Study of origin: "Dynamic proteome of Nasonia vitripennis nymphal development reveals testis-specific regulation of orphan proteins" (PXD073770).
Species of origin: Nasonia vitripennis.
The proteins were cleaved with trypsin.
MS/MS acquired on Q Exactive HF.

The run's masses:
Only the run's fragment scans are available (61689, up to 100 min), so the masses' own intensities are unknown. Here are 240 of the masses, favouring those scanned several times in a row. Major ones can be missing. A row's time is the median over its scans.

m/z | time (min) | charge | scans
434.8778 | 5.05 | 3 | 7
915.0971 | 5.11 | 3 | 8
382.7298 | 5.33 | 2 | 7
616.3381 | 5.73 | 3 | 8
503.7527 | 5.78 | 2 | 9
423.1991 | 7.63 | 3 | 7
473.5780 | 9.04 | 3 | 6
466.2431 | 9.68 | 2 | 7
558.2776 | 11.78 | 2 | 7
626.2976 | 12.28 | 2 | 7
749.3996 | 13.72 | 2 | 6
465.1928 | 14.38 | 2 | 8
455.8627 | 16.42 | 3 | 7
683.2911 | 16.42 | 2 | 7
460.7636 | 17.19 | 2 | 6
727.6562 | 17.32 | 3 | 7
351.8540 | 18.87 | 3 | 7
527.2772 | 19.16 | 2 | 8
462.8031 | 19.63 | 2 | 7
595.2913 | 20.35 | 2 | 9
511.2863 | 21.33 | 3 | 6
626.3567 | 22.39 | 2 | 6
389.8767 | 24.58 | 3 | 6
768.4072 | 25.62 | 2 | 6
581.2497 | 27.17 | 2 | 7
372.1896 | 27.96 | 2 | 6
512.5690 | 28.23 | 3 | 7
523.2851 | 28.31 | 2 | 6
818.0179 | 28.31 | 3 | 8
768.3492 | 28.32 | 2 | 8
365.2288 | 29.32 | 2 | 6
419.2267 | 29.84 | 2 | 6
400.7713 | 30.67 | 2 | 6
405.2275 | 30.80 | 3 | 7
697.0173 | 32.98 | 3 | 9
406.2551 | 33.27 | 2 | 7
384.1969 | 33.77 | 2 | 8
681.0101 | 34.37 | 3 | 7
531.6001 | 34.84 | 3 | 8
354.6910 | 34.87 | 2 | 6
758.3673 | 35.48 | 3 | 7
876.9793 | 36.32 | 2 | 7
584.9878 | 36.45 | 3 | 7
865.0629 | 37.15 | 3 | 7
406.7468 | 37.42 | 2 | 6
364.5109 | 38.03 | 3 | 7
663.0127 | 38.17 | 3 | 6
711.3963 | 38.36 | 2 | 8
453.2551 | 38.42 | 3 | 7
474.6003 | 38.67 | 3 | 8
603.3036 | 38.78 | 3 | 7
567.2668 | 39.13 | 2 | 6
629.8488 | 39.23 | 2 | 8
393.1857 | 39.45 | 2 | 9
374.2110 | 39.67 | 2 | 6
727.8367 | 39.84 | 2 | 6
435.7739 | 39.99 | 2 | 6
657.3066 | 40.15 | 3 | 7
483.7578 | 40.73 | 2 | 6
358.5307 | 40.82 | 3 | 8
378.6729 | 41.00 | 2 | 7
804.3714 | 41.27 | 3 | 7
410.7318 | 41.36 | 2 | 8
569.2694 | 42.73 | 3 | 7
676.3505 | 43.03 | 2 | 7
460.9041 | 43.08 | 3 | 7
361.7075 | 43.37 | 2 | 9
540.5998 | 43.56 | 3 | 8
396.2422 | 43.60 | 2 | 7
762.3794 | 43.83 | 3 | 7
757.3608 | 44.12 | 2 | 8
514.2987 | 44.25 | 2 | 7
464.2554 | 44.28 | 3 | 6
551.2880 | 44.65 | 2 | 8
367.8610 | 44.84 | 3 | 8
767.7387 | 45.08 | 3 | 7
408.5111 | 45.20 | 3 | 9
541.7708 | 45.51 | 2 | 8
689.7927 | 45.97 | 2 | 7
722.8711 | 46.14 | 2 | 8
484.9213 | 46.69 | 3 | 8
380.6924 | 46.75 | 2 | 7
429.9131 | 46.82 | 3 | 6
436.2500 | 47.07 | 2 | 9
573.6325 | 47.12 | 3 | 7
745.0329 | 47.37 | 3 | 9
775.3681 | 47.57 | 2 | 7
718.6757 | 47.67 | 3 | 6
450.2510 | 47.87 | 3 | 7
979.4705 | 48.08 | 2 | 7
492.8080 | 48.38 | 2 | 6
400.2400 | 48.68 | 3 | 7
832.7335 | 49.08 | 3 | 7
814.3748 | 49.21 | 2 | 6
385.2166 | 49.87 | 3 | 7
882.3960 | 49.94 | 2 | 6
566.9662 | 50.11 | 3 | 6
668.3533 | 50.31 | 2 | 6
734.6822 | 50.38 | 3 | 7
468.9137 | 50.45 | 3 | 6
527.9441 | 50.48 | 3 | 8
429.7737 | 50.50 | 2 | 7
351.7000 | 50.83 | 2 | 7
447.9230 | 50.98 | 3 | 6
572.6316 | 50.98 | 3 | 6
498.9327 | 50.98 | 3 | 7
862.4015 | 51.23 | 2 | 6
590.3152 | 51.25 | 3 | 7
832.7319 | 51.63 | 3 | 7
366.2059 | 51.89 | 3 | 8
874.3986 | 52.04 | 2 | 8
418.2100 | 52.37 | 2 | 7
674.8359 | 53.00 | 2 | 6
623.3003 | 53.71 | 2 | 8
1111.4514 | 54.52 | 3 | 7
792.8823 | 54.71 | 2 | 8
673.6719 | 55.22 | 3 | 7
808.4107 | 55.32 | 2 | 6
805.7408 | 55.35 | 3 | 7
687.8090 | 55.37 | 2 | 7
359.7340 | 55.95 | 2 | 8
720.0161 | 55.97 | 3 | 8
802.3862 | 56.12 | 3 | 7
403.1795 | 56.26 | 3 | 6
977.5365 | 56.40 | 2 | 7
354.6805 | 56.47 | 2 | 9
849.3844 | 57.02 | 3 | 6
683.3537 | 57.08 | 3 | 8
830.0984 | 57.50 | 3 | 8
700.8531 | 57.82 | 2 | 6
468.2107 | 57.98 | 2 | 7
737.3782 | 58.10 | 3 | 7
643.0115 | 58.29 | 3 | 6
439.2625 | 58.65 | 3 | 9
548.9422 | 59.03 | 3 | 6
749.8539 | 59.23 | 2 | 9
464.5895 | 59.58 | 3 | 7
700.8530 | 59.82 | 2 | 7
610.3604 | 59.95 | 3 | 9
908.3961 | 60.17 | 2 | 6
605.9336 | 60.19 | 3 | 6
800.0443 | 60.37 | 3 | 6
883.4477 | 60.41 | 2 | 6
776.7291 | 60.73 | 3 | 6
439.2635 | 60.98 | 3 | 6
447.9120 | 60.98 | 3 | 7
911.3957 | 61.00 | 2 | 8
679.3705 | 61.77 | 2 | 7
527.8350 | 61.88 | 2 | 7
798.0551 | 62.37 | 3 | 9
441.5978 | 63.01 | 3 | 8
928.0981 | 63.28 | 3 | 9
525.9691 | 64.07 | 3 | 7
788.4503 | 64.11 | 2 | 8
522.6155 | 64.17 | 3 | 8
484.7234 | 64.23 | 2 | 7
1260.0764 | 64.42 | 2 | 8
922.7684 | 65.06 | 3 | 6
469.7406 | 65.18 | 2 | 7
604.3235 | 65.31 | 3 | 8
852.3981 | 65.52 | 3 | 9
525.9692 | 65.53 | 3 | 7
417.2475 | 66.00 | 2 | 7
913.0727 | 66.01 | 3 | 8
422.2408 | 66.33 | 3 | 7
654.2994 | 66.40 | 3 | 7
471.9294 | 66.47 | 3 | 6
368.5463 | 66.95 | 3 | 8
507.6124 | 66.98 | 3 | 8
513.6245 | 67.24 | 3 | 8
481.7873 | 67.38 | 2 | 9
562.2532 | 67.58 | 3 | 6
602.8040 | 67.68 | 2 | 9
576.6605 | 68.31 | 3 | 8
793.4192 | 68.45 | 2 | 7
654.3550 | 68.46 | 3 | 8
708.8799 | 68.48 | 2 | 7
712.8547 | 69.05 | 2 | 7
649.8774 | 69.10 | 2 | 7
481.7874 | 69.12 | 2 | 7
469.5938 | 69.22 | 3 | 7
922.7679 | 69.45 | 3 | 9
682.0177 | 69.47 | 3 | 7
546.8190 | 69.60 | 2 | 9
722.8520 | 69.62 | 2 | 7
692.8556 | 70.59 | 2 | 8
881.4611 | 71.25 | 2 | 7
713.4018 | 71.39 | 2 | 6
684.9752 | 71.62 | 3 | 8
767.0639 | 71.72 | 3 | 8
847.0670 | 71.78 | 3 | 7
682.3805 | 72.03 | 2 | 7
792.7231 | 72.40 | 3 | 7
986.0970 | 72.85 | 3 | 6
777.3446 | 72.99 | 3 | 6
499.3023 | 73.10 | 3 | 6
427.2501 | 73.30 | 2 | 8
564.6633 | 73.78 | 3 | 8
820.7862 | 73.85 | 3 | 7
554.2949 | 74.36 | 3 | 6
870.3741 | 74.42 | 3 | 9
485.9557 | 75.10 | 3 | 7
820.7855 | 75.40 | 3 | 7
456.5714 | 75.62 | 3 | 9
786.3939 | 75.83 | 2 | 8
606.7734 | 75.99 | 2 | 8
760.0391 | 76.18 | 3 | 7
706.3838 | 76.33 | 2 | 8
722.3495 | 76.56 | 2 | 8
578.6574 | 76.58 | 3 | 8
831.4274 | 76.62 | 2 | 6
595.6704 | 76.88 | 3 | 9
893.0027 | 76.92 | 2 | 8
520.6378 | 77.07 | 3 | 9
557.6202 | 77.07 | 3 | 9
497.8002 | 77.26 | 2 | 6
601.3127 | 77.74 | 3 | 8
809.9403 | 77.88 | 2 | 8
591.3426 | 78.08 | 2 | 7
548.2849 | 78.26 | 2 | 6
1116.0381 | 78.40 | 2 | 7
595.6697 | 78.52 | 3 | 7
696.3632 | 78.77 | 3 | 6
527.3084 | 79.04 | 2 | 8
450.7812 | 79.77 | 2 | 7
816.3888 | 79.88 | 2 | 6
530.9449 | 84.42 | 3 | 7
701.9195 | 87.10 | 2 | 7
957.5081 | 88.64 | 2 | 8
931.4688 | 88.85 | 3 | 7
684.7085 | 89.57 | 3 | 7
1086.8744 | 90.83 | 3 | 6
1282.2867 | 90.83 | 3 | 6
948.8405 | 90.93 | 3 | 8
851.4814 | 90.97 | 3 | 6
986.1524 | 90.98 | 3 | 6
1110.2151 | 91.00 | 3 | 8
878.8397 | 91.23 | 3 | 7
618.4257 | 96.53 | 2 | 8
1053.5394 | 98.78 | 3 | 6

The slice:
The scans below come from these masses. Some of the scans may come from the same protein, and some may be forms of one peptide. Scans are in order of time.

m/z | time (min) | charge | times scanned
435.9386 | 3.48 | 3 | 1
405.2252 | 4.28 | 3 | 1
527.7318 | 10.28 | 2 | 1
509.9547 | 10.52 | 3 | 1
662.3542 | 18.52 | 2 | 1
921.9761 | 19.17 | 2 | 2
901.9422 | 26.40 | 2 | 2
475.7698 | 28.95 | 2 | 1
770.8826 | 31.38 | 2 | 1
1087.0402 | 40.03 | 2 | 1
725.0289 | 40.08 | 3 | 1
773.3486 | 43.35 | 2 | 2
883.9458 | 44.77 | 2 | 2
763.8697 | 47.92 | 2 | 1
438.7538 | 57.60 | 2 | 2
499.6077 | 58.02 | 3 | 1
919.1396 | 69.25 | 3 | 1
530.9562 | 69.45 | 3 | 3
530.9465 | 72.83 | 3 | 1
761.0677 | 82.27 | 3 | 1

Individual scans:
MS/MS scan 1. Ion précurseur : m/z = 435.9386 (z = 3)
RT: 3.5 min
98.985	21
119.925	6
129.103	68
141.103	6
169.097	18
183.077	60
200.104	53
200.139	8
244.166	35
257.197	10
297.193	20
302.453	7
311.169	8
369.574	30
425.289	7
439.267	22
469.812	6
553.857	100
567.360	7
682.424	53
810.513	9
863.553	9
Fragment annotation:
244.166 y2
682.424 y7
469.812 y9²⁺
553.857 y11²⁺
369.574 y11³⁺
200.104 b2
129.103 y1-H2O
425.289 y4-H2O
183.077 b2-NH3
141.103 internal-PA-CO
169.097 internal-PA
200.139 internal-AK
257.197 internal-KK
297.193 internal-PAK
439.267 internal-PAAAK
Suggested sequence: AQPAKKPAAAKPK
Conf.: very likely
Also possible: n/a
Protein: H15 domain-containing protein (100120749, A0A7M7GBZ1)

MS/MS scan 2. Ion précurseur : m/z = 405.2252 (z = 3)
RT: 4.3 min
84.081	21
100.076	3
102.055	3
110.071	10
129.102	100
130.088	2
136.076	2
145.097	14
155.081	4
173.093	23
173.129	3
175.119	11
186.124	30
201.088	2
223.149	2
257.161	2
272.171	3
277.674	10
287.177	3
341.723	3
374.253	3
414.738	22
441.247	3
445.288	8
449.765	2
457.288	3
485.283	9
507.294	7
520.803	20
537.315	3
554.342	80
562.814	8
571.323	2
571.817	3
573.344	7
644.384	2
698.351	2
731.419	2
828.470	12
Fragment annotation:
175.119 y1
374.253 y3
445.288 y4
223.149 y4²⁺
573.344 y6
287.177 y6²⁺
644.384 y7
731.419 y8
828.470 y9
414.738 y9²⁺
507.294 y11²⁺
571.817 y12²⁺
201.088 b2
698.351 b8
562.814 y12-H2O²⁺
173.093 a2
84.081 imm(K-NH3)
102.055 imm(E)
Suggested sequence: AEGKPSAGAAAKR
Conf.: near certain
Also possible: n/a
Protein: H15 domain-containing protein (100120749, A0A7M7GBZ1)

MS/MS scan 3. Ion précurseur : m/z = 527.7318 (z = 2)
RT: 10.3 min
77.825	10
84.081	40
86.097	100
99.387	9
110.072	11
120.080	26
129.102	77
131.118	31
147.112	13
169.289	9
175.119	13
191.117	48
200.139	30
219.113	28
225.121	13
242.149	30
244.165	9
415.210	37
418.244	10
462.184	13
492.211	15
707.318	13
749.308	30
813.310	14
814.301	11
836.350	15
Fragment annotation:
147.112 y1
418.244 y3
707.318 y5
836.350 y6
492.211 y7²⁺
219.113 b2
129.102 y1-H2O
191.117 a2
84.081 imm(K-NH3)
120.080 imm(F)
Suggested sequence: AFEEC[Carbamidomethyl]DRK
Conf.: very likely
Also possible: n/a
Protein: RRM domain-containing protein (A0A7M7T9M4)

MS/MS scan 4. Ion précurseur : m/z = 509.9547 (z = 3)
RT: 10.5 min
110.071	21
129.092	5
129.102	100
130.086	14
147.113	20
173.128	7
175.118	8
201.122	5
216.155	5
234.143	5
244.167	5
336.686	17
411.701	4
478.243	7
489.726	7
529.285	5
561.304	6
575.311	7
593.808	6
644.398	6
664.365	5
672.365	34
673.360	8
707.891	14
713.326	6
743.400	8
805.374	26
Fragment annotation:
147.113 y1
575.311 y7
672.365 y8
336.686 y8²⁺
529.285 y12²⁺
664.365 y15²⁺
707.891 y16²⁺
201.122 b2
129.102 y1-H2O
130.086 y1-NH3
173.128 a2
244.167 a3
Suggested sequence: LSAAKAEGKPSAGAAAK
Conf.: very likely
Also possible: n/a
Protein: H15 domain-containing protein (100120749, A0A7M7GBZ1)

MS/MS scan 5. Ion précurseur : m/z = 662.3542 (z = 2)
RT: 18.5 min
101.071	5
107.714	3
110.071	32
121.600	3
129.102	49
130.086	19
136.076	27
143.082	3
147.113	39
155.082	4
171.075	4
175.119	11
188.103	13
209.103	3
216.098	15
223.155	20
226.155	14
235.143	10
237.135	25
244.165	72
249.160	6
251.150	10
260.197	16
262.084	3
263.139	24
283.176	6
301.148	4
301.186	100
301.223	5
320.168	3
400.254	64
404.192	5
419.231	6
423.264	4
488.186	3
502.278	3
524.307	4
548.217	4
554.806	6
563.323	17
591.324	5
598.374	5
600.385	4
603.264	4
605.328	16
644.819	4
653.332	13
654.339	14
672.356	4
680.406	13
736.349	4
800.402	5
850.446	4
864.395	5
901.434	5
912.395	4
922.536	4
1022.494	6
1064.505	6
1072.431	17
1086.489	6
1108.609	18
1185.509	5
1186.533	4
Fragment annotation:
147.113 y1
260.197 y2
423.264 y3
524.307 y4
680.406 y6
922.536 y8
1108.609 y10
554.806 y10²⁺
605.328 y11²⁺
216.098 b2
800.402 b8
901.434 b9
1064.505 b10
129.102 y1-H2O
130.086 y1-NH3
188.103 a2
653.332 precursor-H2O²⁺
136.076 imm(Y)
Suggested sequence: NTGENKGVTYIK
Conf.: very likely
Also possible: n/a
Protein: RRM domain-containing protein (A0A7M7T9M4)

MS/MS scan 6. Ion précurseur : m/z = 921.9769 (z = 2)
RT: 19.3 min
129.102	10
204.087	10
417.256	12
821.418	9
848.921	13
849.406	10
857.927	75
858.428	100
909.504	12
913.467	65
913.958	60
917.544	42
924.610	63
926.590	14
Fragment annotation: none
Suggested sequence: not identified

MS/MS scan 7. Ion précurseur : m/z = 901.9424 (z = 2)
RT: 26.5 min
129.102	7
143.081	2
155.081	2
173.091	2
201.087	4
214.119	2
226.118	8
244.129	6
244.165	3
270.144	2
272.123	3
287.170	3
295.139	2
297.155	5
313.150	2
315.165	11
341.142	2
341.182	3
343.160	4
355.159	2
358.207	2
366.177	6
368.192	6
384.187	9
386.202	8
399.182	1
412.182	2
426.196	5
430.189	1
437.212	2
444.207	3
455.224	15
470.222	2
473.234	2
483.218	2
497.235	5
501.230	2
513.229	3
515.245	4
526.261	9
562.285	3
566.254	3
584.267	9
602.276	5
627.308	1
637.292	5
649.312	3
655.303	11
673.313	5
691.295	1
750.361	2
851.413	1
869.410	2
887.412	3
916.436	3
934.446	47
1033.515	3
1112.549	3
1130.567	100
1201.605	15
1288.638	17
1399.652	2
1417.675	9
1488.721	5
Fragment annotation:
244.165 y2
562.285 y6
649.312 y7
750.361 y8
934.446 y10
1033.515 y11
1130.567 y12
1201.605 y13
1288.638 y14
1417.675 y15
1488.721 y16
173.091 b2
244.129 b3
315.165 b4
386.202 b5
515.245 b6
602.276 b7
673.313 b8
129.102 y1-H2O
916.436 y10-H2O
1112.549 y12-H2O
155.081 b2-H2O
226.118 b3-H2O
297.155 b4-H2O
368.192 b5-H2O
497.235 b6-H2O
584.267 b7-H2O
655.303 b8-H2O
287.170 a4
358.207 a5
143.081 internal-AA
201.087 internal-AE
214.119 internal-AAA
272.123 internal-AAE
343.160 internal-AAAE
430.189 internal-PSTSG
Suggested sequence: ATAAAESAPVPSTSGSSSPK
Conf.: near certain
Also possible: n/a
Protein: H15 domain-containing protein (100120749, A0A7M7GBZ1)

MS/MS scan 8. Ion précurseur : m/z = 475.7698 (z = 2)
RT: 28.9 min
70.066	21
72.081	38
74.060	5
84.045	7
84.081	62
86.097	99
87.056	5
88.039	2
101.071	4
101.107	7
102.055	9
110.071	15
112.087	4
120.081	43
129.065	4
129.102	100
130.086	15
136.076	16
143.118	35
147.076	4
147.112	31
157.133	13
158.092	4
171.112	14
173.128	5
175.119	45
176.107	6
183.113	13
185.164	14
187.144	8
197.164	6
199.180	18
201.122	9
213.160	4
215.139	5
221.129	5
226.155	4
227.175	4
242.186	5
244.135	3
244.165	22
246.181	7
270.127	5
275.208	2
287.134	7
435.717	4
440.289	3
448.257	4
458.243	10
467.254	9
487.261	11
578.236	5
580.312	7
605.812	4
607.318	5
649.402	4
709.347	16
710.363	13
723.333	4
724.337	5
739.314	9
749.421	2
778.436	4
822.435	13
Fragment annotation:
175.119 y1
580.312 y4
709.347 y5
822.435 y6
242.186 b2
158.092 y1-NH3
101.107 a1
467.254 precursor-NH3²⁺
84.045 imm(E-H2O)
84.081 imm(K-NH3)
86.097 imm(L/I)
102.055 imm(E)
112.087 imm(R-NH3)
136.076 imm(Y)
Suggested sequence: KLEEYLR
Conf.: very likely
Also possible: n/a
Protein: Uncharacterized protein (A0A7M7HB51)

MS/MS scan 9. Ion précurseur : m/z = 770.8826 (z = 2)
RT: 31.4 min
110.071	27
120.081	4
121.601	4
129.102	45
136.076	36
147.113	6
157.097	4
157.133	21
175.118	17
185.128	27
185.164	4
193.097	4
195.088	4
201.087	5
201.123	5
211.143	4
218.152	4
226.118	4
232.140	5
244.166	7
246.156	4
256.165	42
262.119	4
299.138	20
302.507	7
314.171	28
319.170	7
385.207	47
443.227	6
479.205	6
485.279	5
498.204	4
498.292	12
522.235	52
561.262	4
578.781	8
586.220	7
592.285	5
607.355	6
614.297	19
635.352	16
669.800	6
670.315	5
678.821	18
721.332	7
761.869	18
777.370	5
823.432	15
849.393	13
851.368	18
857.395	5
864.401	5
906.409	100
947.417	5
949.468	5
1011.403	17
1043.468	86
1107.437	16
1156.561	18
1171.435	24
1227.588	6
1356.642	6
Fragment annotation:
175.118 y1
319.170 y3
479.205 y4
592.285 y5
721.332 y6
849.393 y7
906.409 y8
1043.468 y9
522.235 y9²⁺
1156.561 y10
578.781 y10²⁺
1227.588 y11
614.297 y11²⁺
1356.642 y12
678.821 y12²⁺
185.128 b2
314.171 b3
385.207 b4
498.292 b5
635.352 b6
949.468 b9
670.315 y12-NH3²⁺
157.133 a2
607.355 a6
761.869 precursor-H2O²⁺
195.088 internal-HG
201.087 internal-EA
110.071 imm(H)
Suggested sequence: AIEALHGQEIC[Carbamidomethyl]GSR
Conf.: near certain
Also possible: n/a
Protein: RRM domain-containing protein (A0A7M7T9M4)
Likely also present: GVVIC[Carbamidomethyl]C[Carbamidomethyl]GDQTAM[Oxidation]GR (2+, m/z 770.34): b2 157.097, y2 232.140, b3 256.165, y8 851.368, y9 1011.403, y10 1171.435

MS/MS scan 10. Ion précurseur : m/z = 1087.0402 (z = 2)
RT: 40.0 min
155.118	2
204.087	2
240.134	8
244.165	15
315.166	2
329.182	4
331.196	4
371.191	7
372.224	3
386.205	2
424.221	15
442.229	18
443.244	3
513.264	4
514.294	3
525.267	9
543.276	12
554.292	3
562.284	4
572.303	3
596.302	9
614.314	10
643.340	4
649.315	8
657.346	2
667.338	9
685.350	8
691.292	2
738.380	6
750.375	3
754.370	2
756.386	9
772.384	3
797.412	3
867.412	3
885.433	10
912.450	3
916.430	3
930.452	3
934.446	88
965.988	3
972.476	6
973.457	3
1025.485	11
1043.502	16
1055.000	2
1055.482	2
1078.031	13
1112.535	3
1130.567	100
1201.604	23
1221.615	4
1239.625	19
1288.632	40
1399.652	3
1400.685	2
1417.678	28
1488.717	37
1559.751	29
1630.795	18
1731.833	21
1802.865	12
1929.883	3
Relative to scan 7, this peptide measures about 370.20 Da heavier. The peaks in common include scan 7's y6, y7, y10, y12, y13, y14, y15 and y16. Moved by the same mass: scan 7's b2 to 543.276 (b5 here), b3 to 614.314 (b6 here), b4 to 685.350 (b7 here), b5 to 756.386 (b8 here), b6 to 885.433 (b9 here).
Fragment annotation:
244.165 y2
331.196 y3
562.284 y6
649.315 y7
934.446 y10
1130.567 y12
1201.604 y13
1288.632 y14
1417.678 y15
1488.717 y16
1559.751 y17
1630.795 y18
1731.833 y19
1802.865 y20
965.988 y21²⁺
371.191 b3
442.229 b4
543.276 b5
614.314 b6
685.350 b7
756.386 b8
885.433 b9
1043.502 b11
1239.625 b13
1929.883 b21
916.430 y10-H2O
1399.652 y15-H2O
424.221 b4-H2O
525.267 b5-H2O
596.302 b6-H2O
667.338 b7-H2O
738.380 b8-H2O
867.412 b9-H2O
1025.485 b11-H2O
1221.615 b13-H2O
754.370 b16-NH3²⁺
1078.031 precursor-H2O²⁺
315.166 internal-ATAA
329.182 internal-EKA
372.224 internal-KATA
Suggested sequence: [Acetyl]-AEKATAAAESAPVPSTSGSSSPK
Conf.: near certain
Also possible: n/a
Protein: H15 domain-containing protein (100120749, A0A7M7GBZ1)

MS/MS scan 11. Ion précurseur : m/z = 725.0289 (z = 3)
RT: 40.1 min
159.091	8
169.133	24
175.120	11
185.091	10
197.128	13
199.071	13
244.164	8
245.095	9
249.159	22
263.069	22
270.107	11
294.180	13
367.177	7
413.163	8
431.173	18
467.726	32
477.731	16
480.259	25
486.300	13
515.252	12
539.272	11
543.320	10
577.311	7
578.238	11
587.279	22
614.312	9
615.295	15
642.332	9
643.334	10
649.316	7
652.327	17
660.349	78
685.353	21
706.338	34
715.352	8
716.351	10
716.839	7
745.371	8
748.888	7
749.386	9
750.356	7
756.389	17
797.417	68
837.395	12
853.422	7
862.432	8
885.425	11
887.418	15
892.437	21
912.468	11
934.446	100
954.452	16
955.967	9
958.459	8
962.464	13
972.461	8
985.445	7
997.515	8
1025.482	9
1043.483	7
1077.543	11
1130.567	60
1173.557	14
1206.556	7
Same neutral mass as scan 10, at another charge and at about the same time. Recurring here: scan 10's b7, b8, b9, b11, y2, y7, y10 and y12.
Fragment annotation:
244.164 y2
649.316 y7
750.356 y8
837.395 y9
934.446 y10
467.726 y10²⁺
1130.567 y12
614.312 b6
685.353 b7
756.389 b8
885.425 b9
972.461 b10
1043.483 b11
367.177 y8-NH3²⁺
954.452 b10-H2O
477.731 b10-H2O²⁺
1025.482 b11-H2O
294.180 internal-PVP
Suggested sequence: [Acetyl]-AEKATAAAESAPVPSTSGSSSPK
Conf.: near certain
Also possible: n/a
Protein: H15 domain-containing protein (100120749, A0A7M7GBZ1)

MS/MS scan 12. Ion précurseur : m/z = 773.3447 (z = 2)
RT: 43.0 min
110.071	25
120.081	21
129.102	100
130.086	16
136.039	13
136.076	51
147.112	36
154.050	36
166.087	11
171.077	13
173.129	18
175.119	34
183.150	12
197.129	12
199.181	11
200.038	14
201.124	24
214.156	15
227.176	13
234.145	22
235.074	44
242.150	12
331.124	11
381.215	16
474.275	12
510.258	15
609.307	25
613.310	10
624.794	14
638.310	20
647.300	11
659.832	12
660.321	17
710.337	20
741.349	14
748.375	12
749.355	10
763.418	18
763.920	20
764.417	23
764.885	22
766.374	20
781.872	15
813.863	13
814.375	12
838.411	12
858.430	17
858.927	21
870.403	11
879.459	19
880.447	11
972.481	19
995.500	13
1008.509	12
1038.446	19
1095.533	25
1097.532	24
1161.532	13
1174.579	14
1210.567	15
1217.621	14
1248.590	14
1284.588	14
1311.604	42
Fragment annotation:
147.112 y1
234.145 y2
381.215 y3
510.258 y4
638.310 y5
766.374 y6
879.459 y7
1008.509 y8
1095.533 y9
1210.567 y10
1311.604 y11
235.074 b2
129.102 y1-H2O
130.086 y1-NH3
748.375 y6-H2O
749.355 y6-NH3
647.300 y11-H2O²⁺
171.077 b2-CH4SO
120.081 imm(F)
Suggested sequence: SM[Oxidation]TDSELQQEFSK
Conf.: very likely
Also possible: n/a
Protein: RRM domain-containing protein (A0A7M7T9M4)

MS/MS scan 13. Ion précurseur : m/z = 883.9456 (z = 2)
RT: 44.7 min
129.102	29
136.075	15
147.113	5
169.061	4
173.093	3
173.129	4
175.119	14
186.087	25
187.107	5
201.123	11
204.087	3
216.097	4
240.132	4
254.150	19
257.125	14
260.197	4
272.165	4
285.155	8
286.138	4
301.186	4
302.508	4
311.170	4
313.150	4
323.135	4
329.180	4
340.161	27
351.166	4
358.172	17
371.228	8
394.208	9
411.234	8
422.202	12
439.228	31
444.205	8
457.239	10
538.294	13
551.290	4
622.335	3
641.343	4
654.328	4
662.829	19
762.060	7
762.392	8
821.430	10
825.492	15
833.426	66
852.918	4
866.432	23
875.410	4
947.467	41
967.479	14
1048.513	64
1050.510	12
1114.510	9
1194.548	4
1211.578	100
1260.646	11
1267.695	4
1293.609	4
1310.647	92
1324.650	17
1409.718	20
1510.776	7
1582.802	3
Fragment annotation:
175.119 y1
551.290 y5
622.335 y6
833.426 y8
947.467 y9
1048.513 y10
1211.578 y11
1310.647 y12
1409.718 y13
1510.776 y14
186.087 b2
257.125 b3
358.172 b4
457.239 b5
1194.548 y11-NH3
1293.609 y12-NH3
169.061 b2-NH3
340.161 b4-H2O
439.228 b5-H2O
538.294 b6-H2O
173.093 internal-AT
173.129 internal-TV-CO
201.123 internal-TV
216.097 internal-TN
313.150 internal-TNP
371.228 internal-ATVV
136.075 imm(Y)
Suggested sequence: GQATVVYTNPNAAAYAR
Conf.: near certain
Also possible: n/a
Protein: RRM domain-containing protein (A0A7M7T9M4)

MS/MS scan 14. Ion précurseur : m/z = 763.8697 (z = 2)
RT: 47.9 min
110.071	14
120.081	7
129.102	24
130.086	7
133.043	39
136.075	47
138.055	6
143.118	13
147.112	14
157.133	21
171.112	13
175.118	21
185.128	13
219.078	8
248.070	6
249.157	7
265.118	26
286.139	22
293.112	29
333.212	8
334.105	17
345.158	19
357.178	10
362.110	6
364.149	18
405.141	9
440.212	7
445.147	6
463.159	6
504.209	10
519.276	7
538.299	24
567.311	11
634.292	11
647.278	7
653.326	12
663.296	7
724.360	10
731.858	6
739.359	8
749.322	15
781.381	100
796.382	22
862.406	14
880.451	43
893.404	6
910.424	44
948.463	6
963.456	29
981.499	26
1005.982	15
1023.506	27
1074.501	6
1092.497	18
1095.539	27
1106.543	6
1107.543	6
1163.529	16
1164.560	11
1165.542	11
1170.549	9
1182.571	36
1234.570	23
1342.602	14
Fragment annotation:
175.118 y1
538.299 y4
653.326 y5
724.360 y6
781.381 y7
880.451 y8
981.499 y9
1095.539 y10
1182.571 y11
1342.602 y12
185.128 b2
345.158 b3
647.278 b6
1164.560 y11-H2O
1165.542 y11-NH3
663.296 y12-NH3²⁺
157.133 a2
248.070 internal-C[Carbamidomethyl]S
362.110 internal-C[Carbamidomethyl]SN
463.159 internal-C[Carbamidomethyl]SNT
133.043 imm(C(cam))
136.075 imm(Y)
Suggested sequence: ALC[Carbamidomethyl]SNTVGADYSLR
Conf.: near certain
Also possible: n/a
Protein: Uncharacterized protein (A0A7M7HB51)
Likely also present: VADAM[Oxidation]INGGDSFSVK (2+, m/z 763.86): y1 147.112, b2 171.112, b3 286.139, y3 333.212, b4 357.178, b5 504.209, y5 567.311, y7 739.359, y8 796.382, y9 910.424, y10 1023.506, y11 1170.549

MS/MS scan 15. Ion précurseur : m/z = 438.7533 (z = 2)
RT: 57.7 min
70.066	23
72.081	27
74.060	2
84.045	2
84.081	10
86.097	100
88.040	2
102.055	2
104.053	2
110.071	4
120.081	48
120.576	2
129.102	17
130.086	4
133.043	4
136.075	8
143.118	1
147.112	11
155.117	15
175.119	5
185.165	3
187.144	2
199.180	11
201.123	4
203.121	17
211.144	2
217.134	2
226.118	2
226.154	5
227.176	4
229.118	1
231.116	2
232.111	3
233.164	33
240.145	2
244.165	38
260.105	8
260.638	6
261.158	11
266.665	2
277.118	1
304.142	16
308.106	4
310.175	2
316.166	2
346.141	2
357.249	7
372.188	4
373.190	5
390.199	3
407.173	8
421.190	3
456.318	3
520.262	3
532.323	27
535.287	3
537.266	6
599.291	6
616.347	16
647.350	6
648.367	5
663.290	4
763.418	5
Fragment annotation:
147.112 y1
244.165 y2
357.249 y3
456.318 y4
616.347 y5
763.418 y6
261.158 b2
421.190 b3
520.262 b4
129.102 y1-H2O
130.086 y1-NH3
226.154 y2-H2O
233.164 a2
211.144 internal-LP
232.111 internal-C[Carbamidomethyl]V-CO
260.105 internal-C[Carbamidomethyl]V
308.106 internal-FC[Carbamidomethyl]
373.190 internal-C[Carbamidomethyl]VL
407.173 internal-FC[Carbamidomethyl]V
70.066 imm(P)
72.081 imm(V)
84.081 imm(K-NH3)
86.097 imm(L/I)
120.081 imm(F)
133.043 imm(C(cam))
Suggested sequence: LFC[Carbamidomethyl]VLPK
Conf.: near certain
Also possible: n/a
Protein: RRM domain-containing protein (A0A7M7T9M4)

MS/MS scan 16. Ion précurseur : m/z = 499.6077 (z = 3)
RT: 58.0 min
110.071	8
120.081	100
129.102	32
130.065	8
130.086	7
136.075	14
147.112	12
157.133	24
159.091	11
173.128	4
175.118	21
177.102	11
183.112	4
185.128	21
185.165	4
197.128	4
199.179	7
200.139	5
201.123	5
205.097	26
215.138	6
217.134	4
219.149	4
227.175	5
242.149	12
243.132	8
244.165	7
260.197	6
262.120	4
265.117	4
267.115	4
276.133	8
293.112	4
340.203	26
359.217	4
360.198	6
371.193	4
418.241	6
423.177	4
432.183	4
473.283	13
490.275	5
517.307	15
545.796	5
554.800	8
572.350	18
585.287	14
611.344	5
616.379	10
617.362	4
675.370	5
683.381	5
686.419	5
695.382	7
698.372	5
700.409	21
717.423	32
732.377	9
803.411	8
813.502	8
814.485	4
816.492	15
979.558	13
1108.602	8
Fragment annotation:
175.118 y1
418.241 y3
517.307 y4
616.379 y5
717.423 y6
359.217 y6²⁺
816.492 y7
979.558 y8
490.275 y8²⁺
1108.602 y9
554.800 y9²⁺
611.344 y10²⁺
675.370 y12²⁺
205.097 b2
276.133 b3
700.409 y6-NH3
545.796 y9-H2O²⁺
177.102 a2
157.133 internal-AI-CO
173.128 internal-VT-CO
183.112 internal-VT-H2O
185.128 internal-AI
201.123 internal-VT
215.138 internal-IE-CO
242.149 internal-GAI
243.132 internal-IE
265.117 internal-EY-CO
293.112 internal-EY
371.193 internal-GAIE
120.081 imm(F)
136.075 imm(Y)
Suggested sequence: FGAIEYVTVVKDR
Conf.: near certain
Also possible: n/a
Protein: RRM domain-containing protein (A0A7M7T9M4)

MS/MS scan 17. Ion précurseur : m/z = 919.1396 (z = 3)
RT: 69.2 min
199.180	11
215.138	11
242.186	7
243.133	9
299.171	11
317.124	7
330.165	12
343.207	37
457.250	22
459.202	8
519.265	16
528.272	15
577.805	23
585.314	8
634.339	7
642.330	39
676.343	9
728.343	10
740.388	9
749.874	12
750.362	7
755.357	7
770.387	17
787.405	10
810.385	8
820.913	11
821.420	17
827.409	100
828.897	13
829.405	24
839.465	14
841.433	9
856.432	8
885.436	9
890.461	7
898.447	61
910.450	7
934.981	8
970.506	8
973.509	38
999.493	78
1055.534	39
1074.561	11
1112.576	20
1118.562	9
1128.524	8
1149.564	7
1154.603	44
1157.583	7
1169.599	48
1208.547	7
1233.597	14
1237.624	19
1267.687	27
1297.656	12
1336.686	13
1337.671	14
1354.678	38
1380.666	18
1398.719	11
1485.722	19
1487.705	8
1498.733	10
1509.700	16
Fragment annotation: none
Suggested sequence: unidentified

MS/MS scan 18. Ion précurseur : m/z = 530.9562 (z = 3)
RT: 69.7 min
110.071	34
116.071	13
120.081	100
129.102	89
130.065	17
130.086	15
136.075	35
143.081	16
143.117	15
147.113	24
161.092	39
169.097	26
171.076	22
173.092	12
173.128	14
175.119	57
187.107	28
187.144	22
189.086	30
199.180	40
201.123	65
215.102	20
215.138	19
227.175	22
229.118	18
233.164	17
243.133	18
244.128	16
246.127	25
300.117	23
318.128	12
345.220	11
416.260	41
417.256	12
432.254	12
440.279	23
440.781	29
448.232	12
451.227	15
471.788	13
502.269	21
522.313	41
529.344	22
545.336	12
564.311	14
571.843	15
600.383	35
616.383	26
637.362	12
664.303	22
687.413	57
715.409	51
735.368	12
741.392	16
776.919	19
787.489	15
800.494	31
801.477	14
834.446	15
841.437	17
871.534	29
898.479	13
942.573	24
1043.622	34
Fragment annotation:
175.119 y1
432.254 y3
545.336 y4
616.383 y5
687.413 y6
800.494 y7
871.534 y8
942.573 y9
471.788 y9²⁺
1043.622 y10
522.313 y10²⁺
571.843 y11²⁺
637.362 y12²⁺
189.086 b2
318.128 b3
171.076 b2-H2O
300.117 b3-H2O
161.092 a2
244.128 internal-TAA
Suggested sequence: TSEMVTAAIAALKER
Conf.: near certain
Also possible: n/a
Protein: H15 domain-containing protein (100120749, A0A7M7GBZ1)

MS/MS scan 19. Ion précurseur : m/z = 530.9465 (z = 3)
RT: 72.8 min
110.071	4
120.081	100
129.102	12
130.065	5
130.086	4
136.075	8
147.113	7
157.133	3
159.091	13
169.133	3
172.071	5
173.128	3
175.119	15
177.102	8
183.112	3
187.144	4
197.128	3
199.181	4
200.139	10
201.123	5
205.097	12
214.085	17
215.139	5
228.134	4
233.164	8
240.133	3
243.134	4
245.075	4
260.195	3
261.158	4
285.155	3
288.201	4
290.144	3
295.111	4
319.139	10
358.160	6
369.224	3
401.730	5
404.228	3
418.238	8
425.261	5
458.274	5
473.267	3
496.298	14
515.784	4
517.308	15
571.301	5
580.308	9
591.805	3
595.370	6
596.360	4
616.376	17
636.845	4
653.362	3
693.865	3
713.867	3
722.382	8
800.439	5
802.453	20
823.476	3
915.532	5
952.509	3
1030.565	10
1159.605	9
Fragment annotation:
175.119 y1
290.144 y2
418.238 y3
517.308 y4
616.376 y5
802.453 y6
401.730 y6²⁺
915.532 y7
458.274 y7²⁺
1030.565 y8
515.784 y8²⁺
1159.605 y9
580.308 y9²⁺
636.845 y10²⁺
693.865 y11²⁺
722.382 y12²⁺
205.097 b2
319.139 b3
571.301 y9-H2O²⁺
713.867 y12-NH3²⁺
177.102 a2
172.071 internal-GN
200.139 internal-NI-CO
215.139 internal-IE-CO
228.134 internal-NI
243.134 internal-IE
245.075 internal-ED
285.155 internal-GNI
358.160 internal-IED
120.081 imm(F)
159.091 imm(W)
Suggested sequence: FGNIEDIWVVKDR
Conf.: near certain
Also possible: n/a
Protein: RRM domain-containing protein (A0A7M7T9M4)

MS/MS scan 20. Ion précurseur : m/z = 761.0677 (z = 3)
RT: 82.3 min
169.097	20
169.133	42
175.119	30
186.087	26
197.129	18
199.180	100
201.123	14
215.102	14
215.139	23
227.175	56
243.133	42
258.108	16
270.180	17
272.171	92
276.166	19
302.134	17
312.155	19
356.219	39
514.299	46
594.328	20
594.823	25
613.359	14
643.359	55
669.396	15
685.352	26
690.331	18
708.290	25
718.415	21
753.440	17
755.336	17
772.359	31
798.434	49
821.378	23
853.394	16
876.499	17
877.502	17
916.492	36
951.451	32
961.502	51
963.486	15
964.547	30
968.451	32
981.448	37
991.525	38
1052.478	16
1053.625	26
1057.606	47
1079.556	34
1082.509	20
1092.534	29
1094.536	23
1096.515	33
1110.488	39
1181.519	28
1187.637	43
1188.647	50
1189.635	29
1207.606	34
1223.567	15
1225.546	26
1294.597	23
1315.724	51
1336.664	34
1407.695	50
Fragment annotation:
876.499 y7
991.525 y8
1187.637 y10
594.328 y10²⁺
685.352 b6
798.434 b7
961.502 b8
1092.534 b9
877.502 y7+i
1188.647 y10+i
Suggested sequence: KDDQVVLYMPVDFNNLQIK via the M+2 peak
Conf.: very likely
Also possible: n/a
Protein: Uncharacterized protein (A0A7M7HB51)

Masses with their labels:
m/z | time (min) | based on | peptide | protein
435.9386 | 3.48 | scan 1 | AQPAKKPAAAKPK | H15 domain-containing protein (A0A7M7GBZ1)
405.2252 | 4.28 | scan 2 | AEGKPSAGAAAKR | H15 domain-containing protein (A0A7M7GBZ1)
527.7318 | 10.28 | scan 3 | AFEEC[Carbamidomethyl]DRK | RRM domain-containing protein (A0A7M7T9M4)
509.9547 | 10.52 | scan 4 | LSAAKAEGKPSAGAAAK | H15 domain-containing protein (A0A7M7GBZ1)
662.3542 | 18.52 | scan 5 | NTGENKGVTYIK | RRM domain-containing protein (A0A7M7T9M4)
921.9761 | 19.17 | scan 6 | unassigned | -
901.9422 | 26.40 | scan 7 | ATAAAESAPVPSTSGSSSPK | H15 domain-containing protein (A0A7M7GBZ1)
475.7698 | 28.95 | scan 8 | KLEEYLR | Uncharacterized protein (A0A7M7HB51)
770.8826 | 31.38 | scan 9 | AIEALHGQEIC[Carbamidomethyl]GSR | RRM domain-containing protein (A0A7M7T9M4)
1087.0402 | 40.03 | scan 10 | [Acetyl]-AEKATAAAESAPVPSTSGSSSPK | H15 domain-containing protein (A0A7M7GBZ1)
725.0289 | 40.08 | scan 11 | [Acetyl]-AEKATAAAESAPVPSTSGSSSPK | H15 domain-containing protein (A0A7M7GBZ1)
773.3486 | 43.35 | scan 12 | SM[Oxidation]TDSELQQEFSK | RRM domain-containing protein (A0A7M7T9M4)
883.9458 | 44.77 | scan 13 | GQATVVYTNPNAAAYAR | RRM domain-containing protein (A0A7M7T9M4)
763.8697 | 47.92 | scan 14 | ALC[Carbamidomethyl]SNTVGADYSLR | Uncharacterized protein (A0A7M7HB51)
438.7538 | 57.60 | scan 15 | LFC[Carbamidomethyl]VLPK | RRM domain-containing protein (A0A7M7T9M4)
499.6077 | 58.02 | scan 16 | FGAIEYVTVVKDR | RRM domain-containing protein (A0A7M7T9M4)
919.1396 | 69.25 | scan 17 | unassigned | -
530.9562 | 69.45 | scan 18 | TSEMVTAAIAALKER | H15 domain-containing protein (A0A7M7GBZ1)
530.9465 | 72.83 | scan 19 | FGNIEDIWVVKDR | RRM domain-containing protein (A0A7M7T9M4)
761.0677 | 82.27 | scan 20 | KDDQVVLYMPVDFNNLQIK via the M+2 peak | Uncharacterized protein (A0A7M7HB51)

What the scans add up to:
- Scans 1, 2, 4, 7, 10, 11 and 18: 6 peptides of H15 domain-containing protein (100120749, A0A7M7GBZ1). These scans cover residues 2-24, 45-59, 113-130 and 216-228 of its 240 residues.
- Scans 3, 5, 9, 12, 13, 15, 16 and 19: 8 peptides of RRM domain-containing protein (A0A7M7T9M4). These scans cover residues 49-73, 124-156, 178-185, 285-301 and 450-463 of its 489 residues.
- Scans 8, 14 and 20: 3 peptides of Uncharacterized protein (A0A7M7HB51). These scans cover residues 211-224, 302-320 and 385-391 of its 431 residues.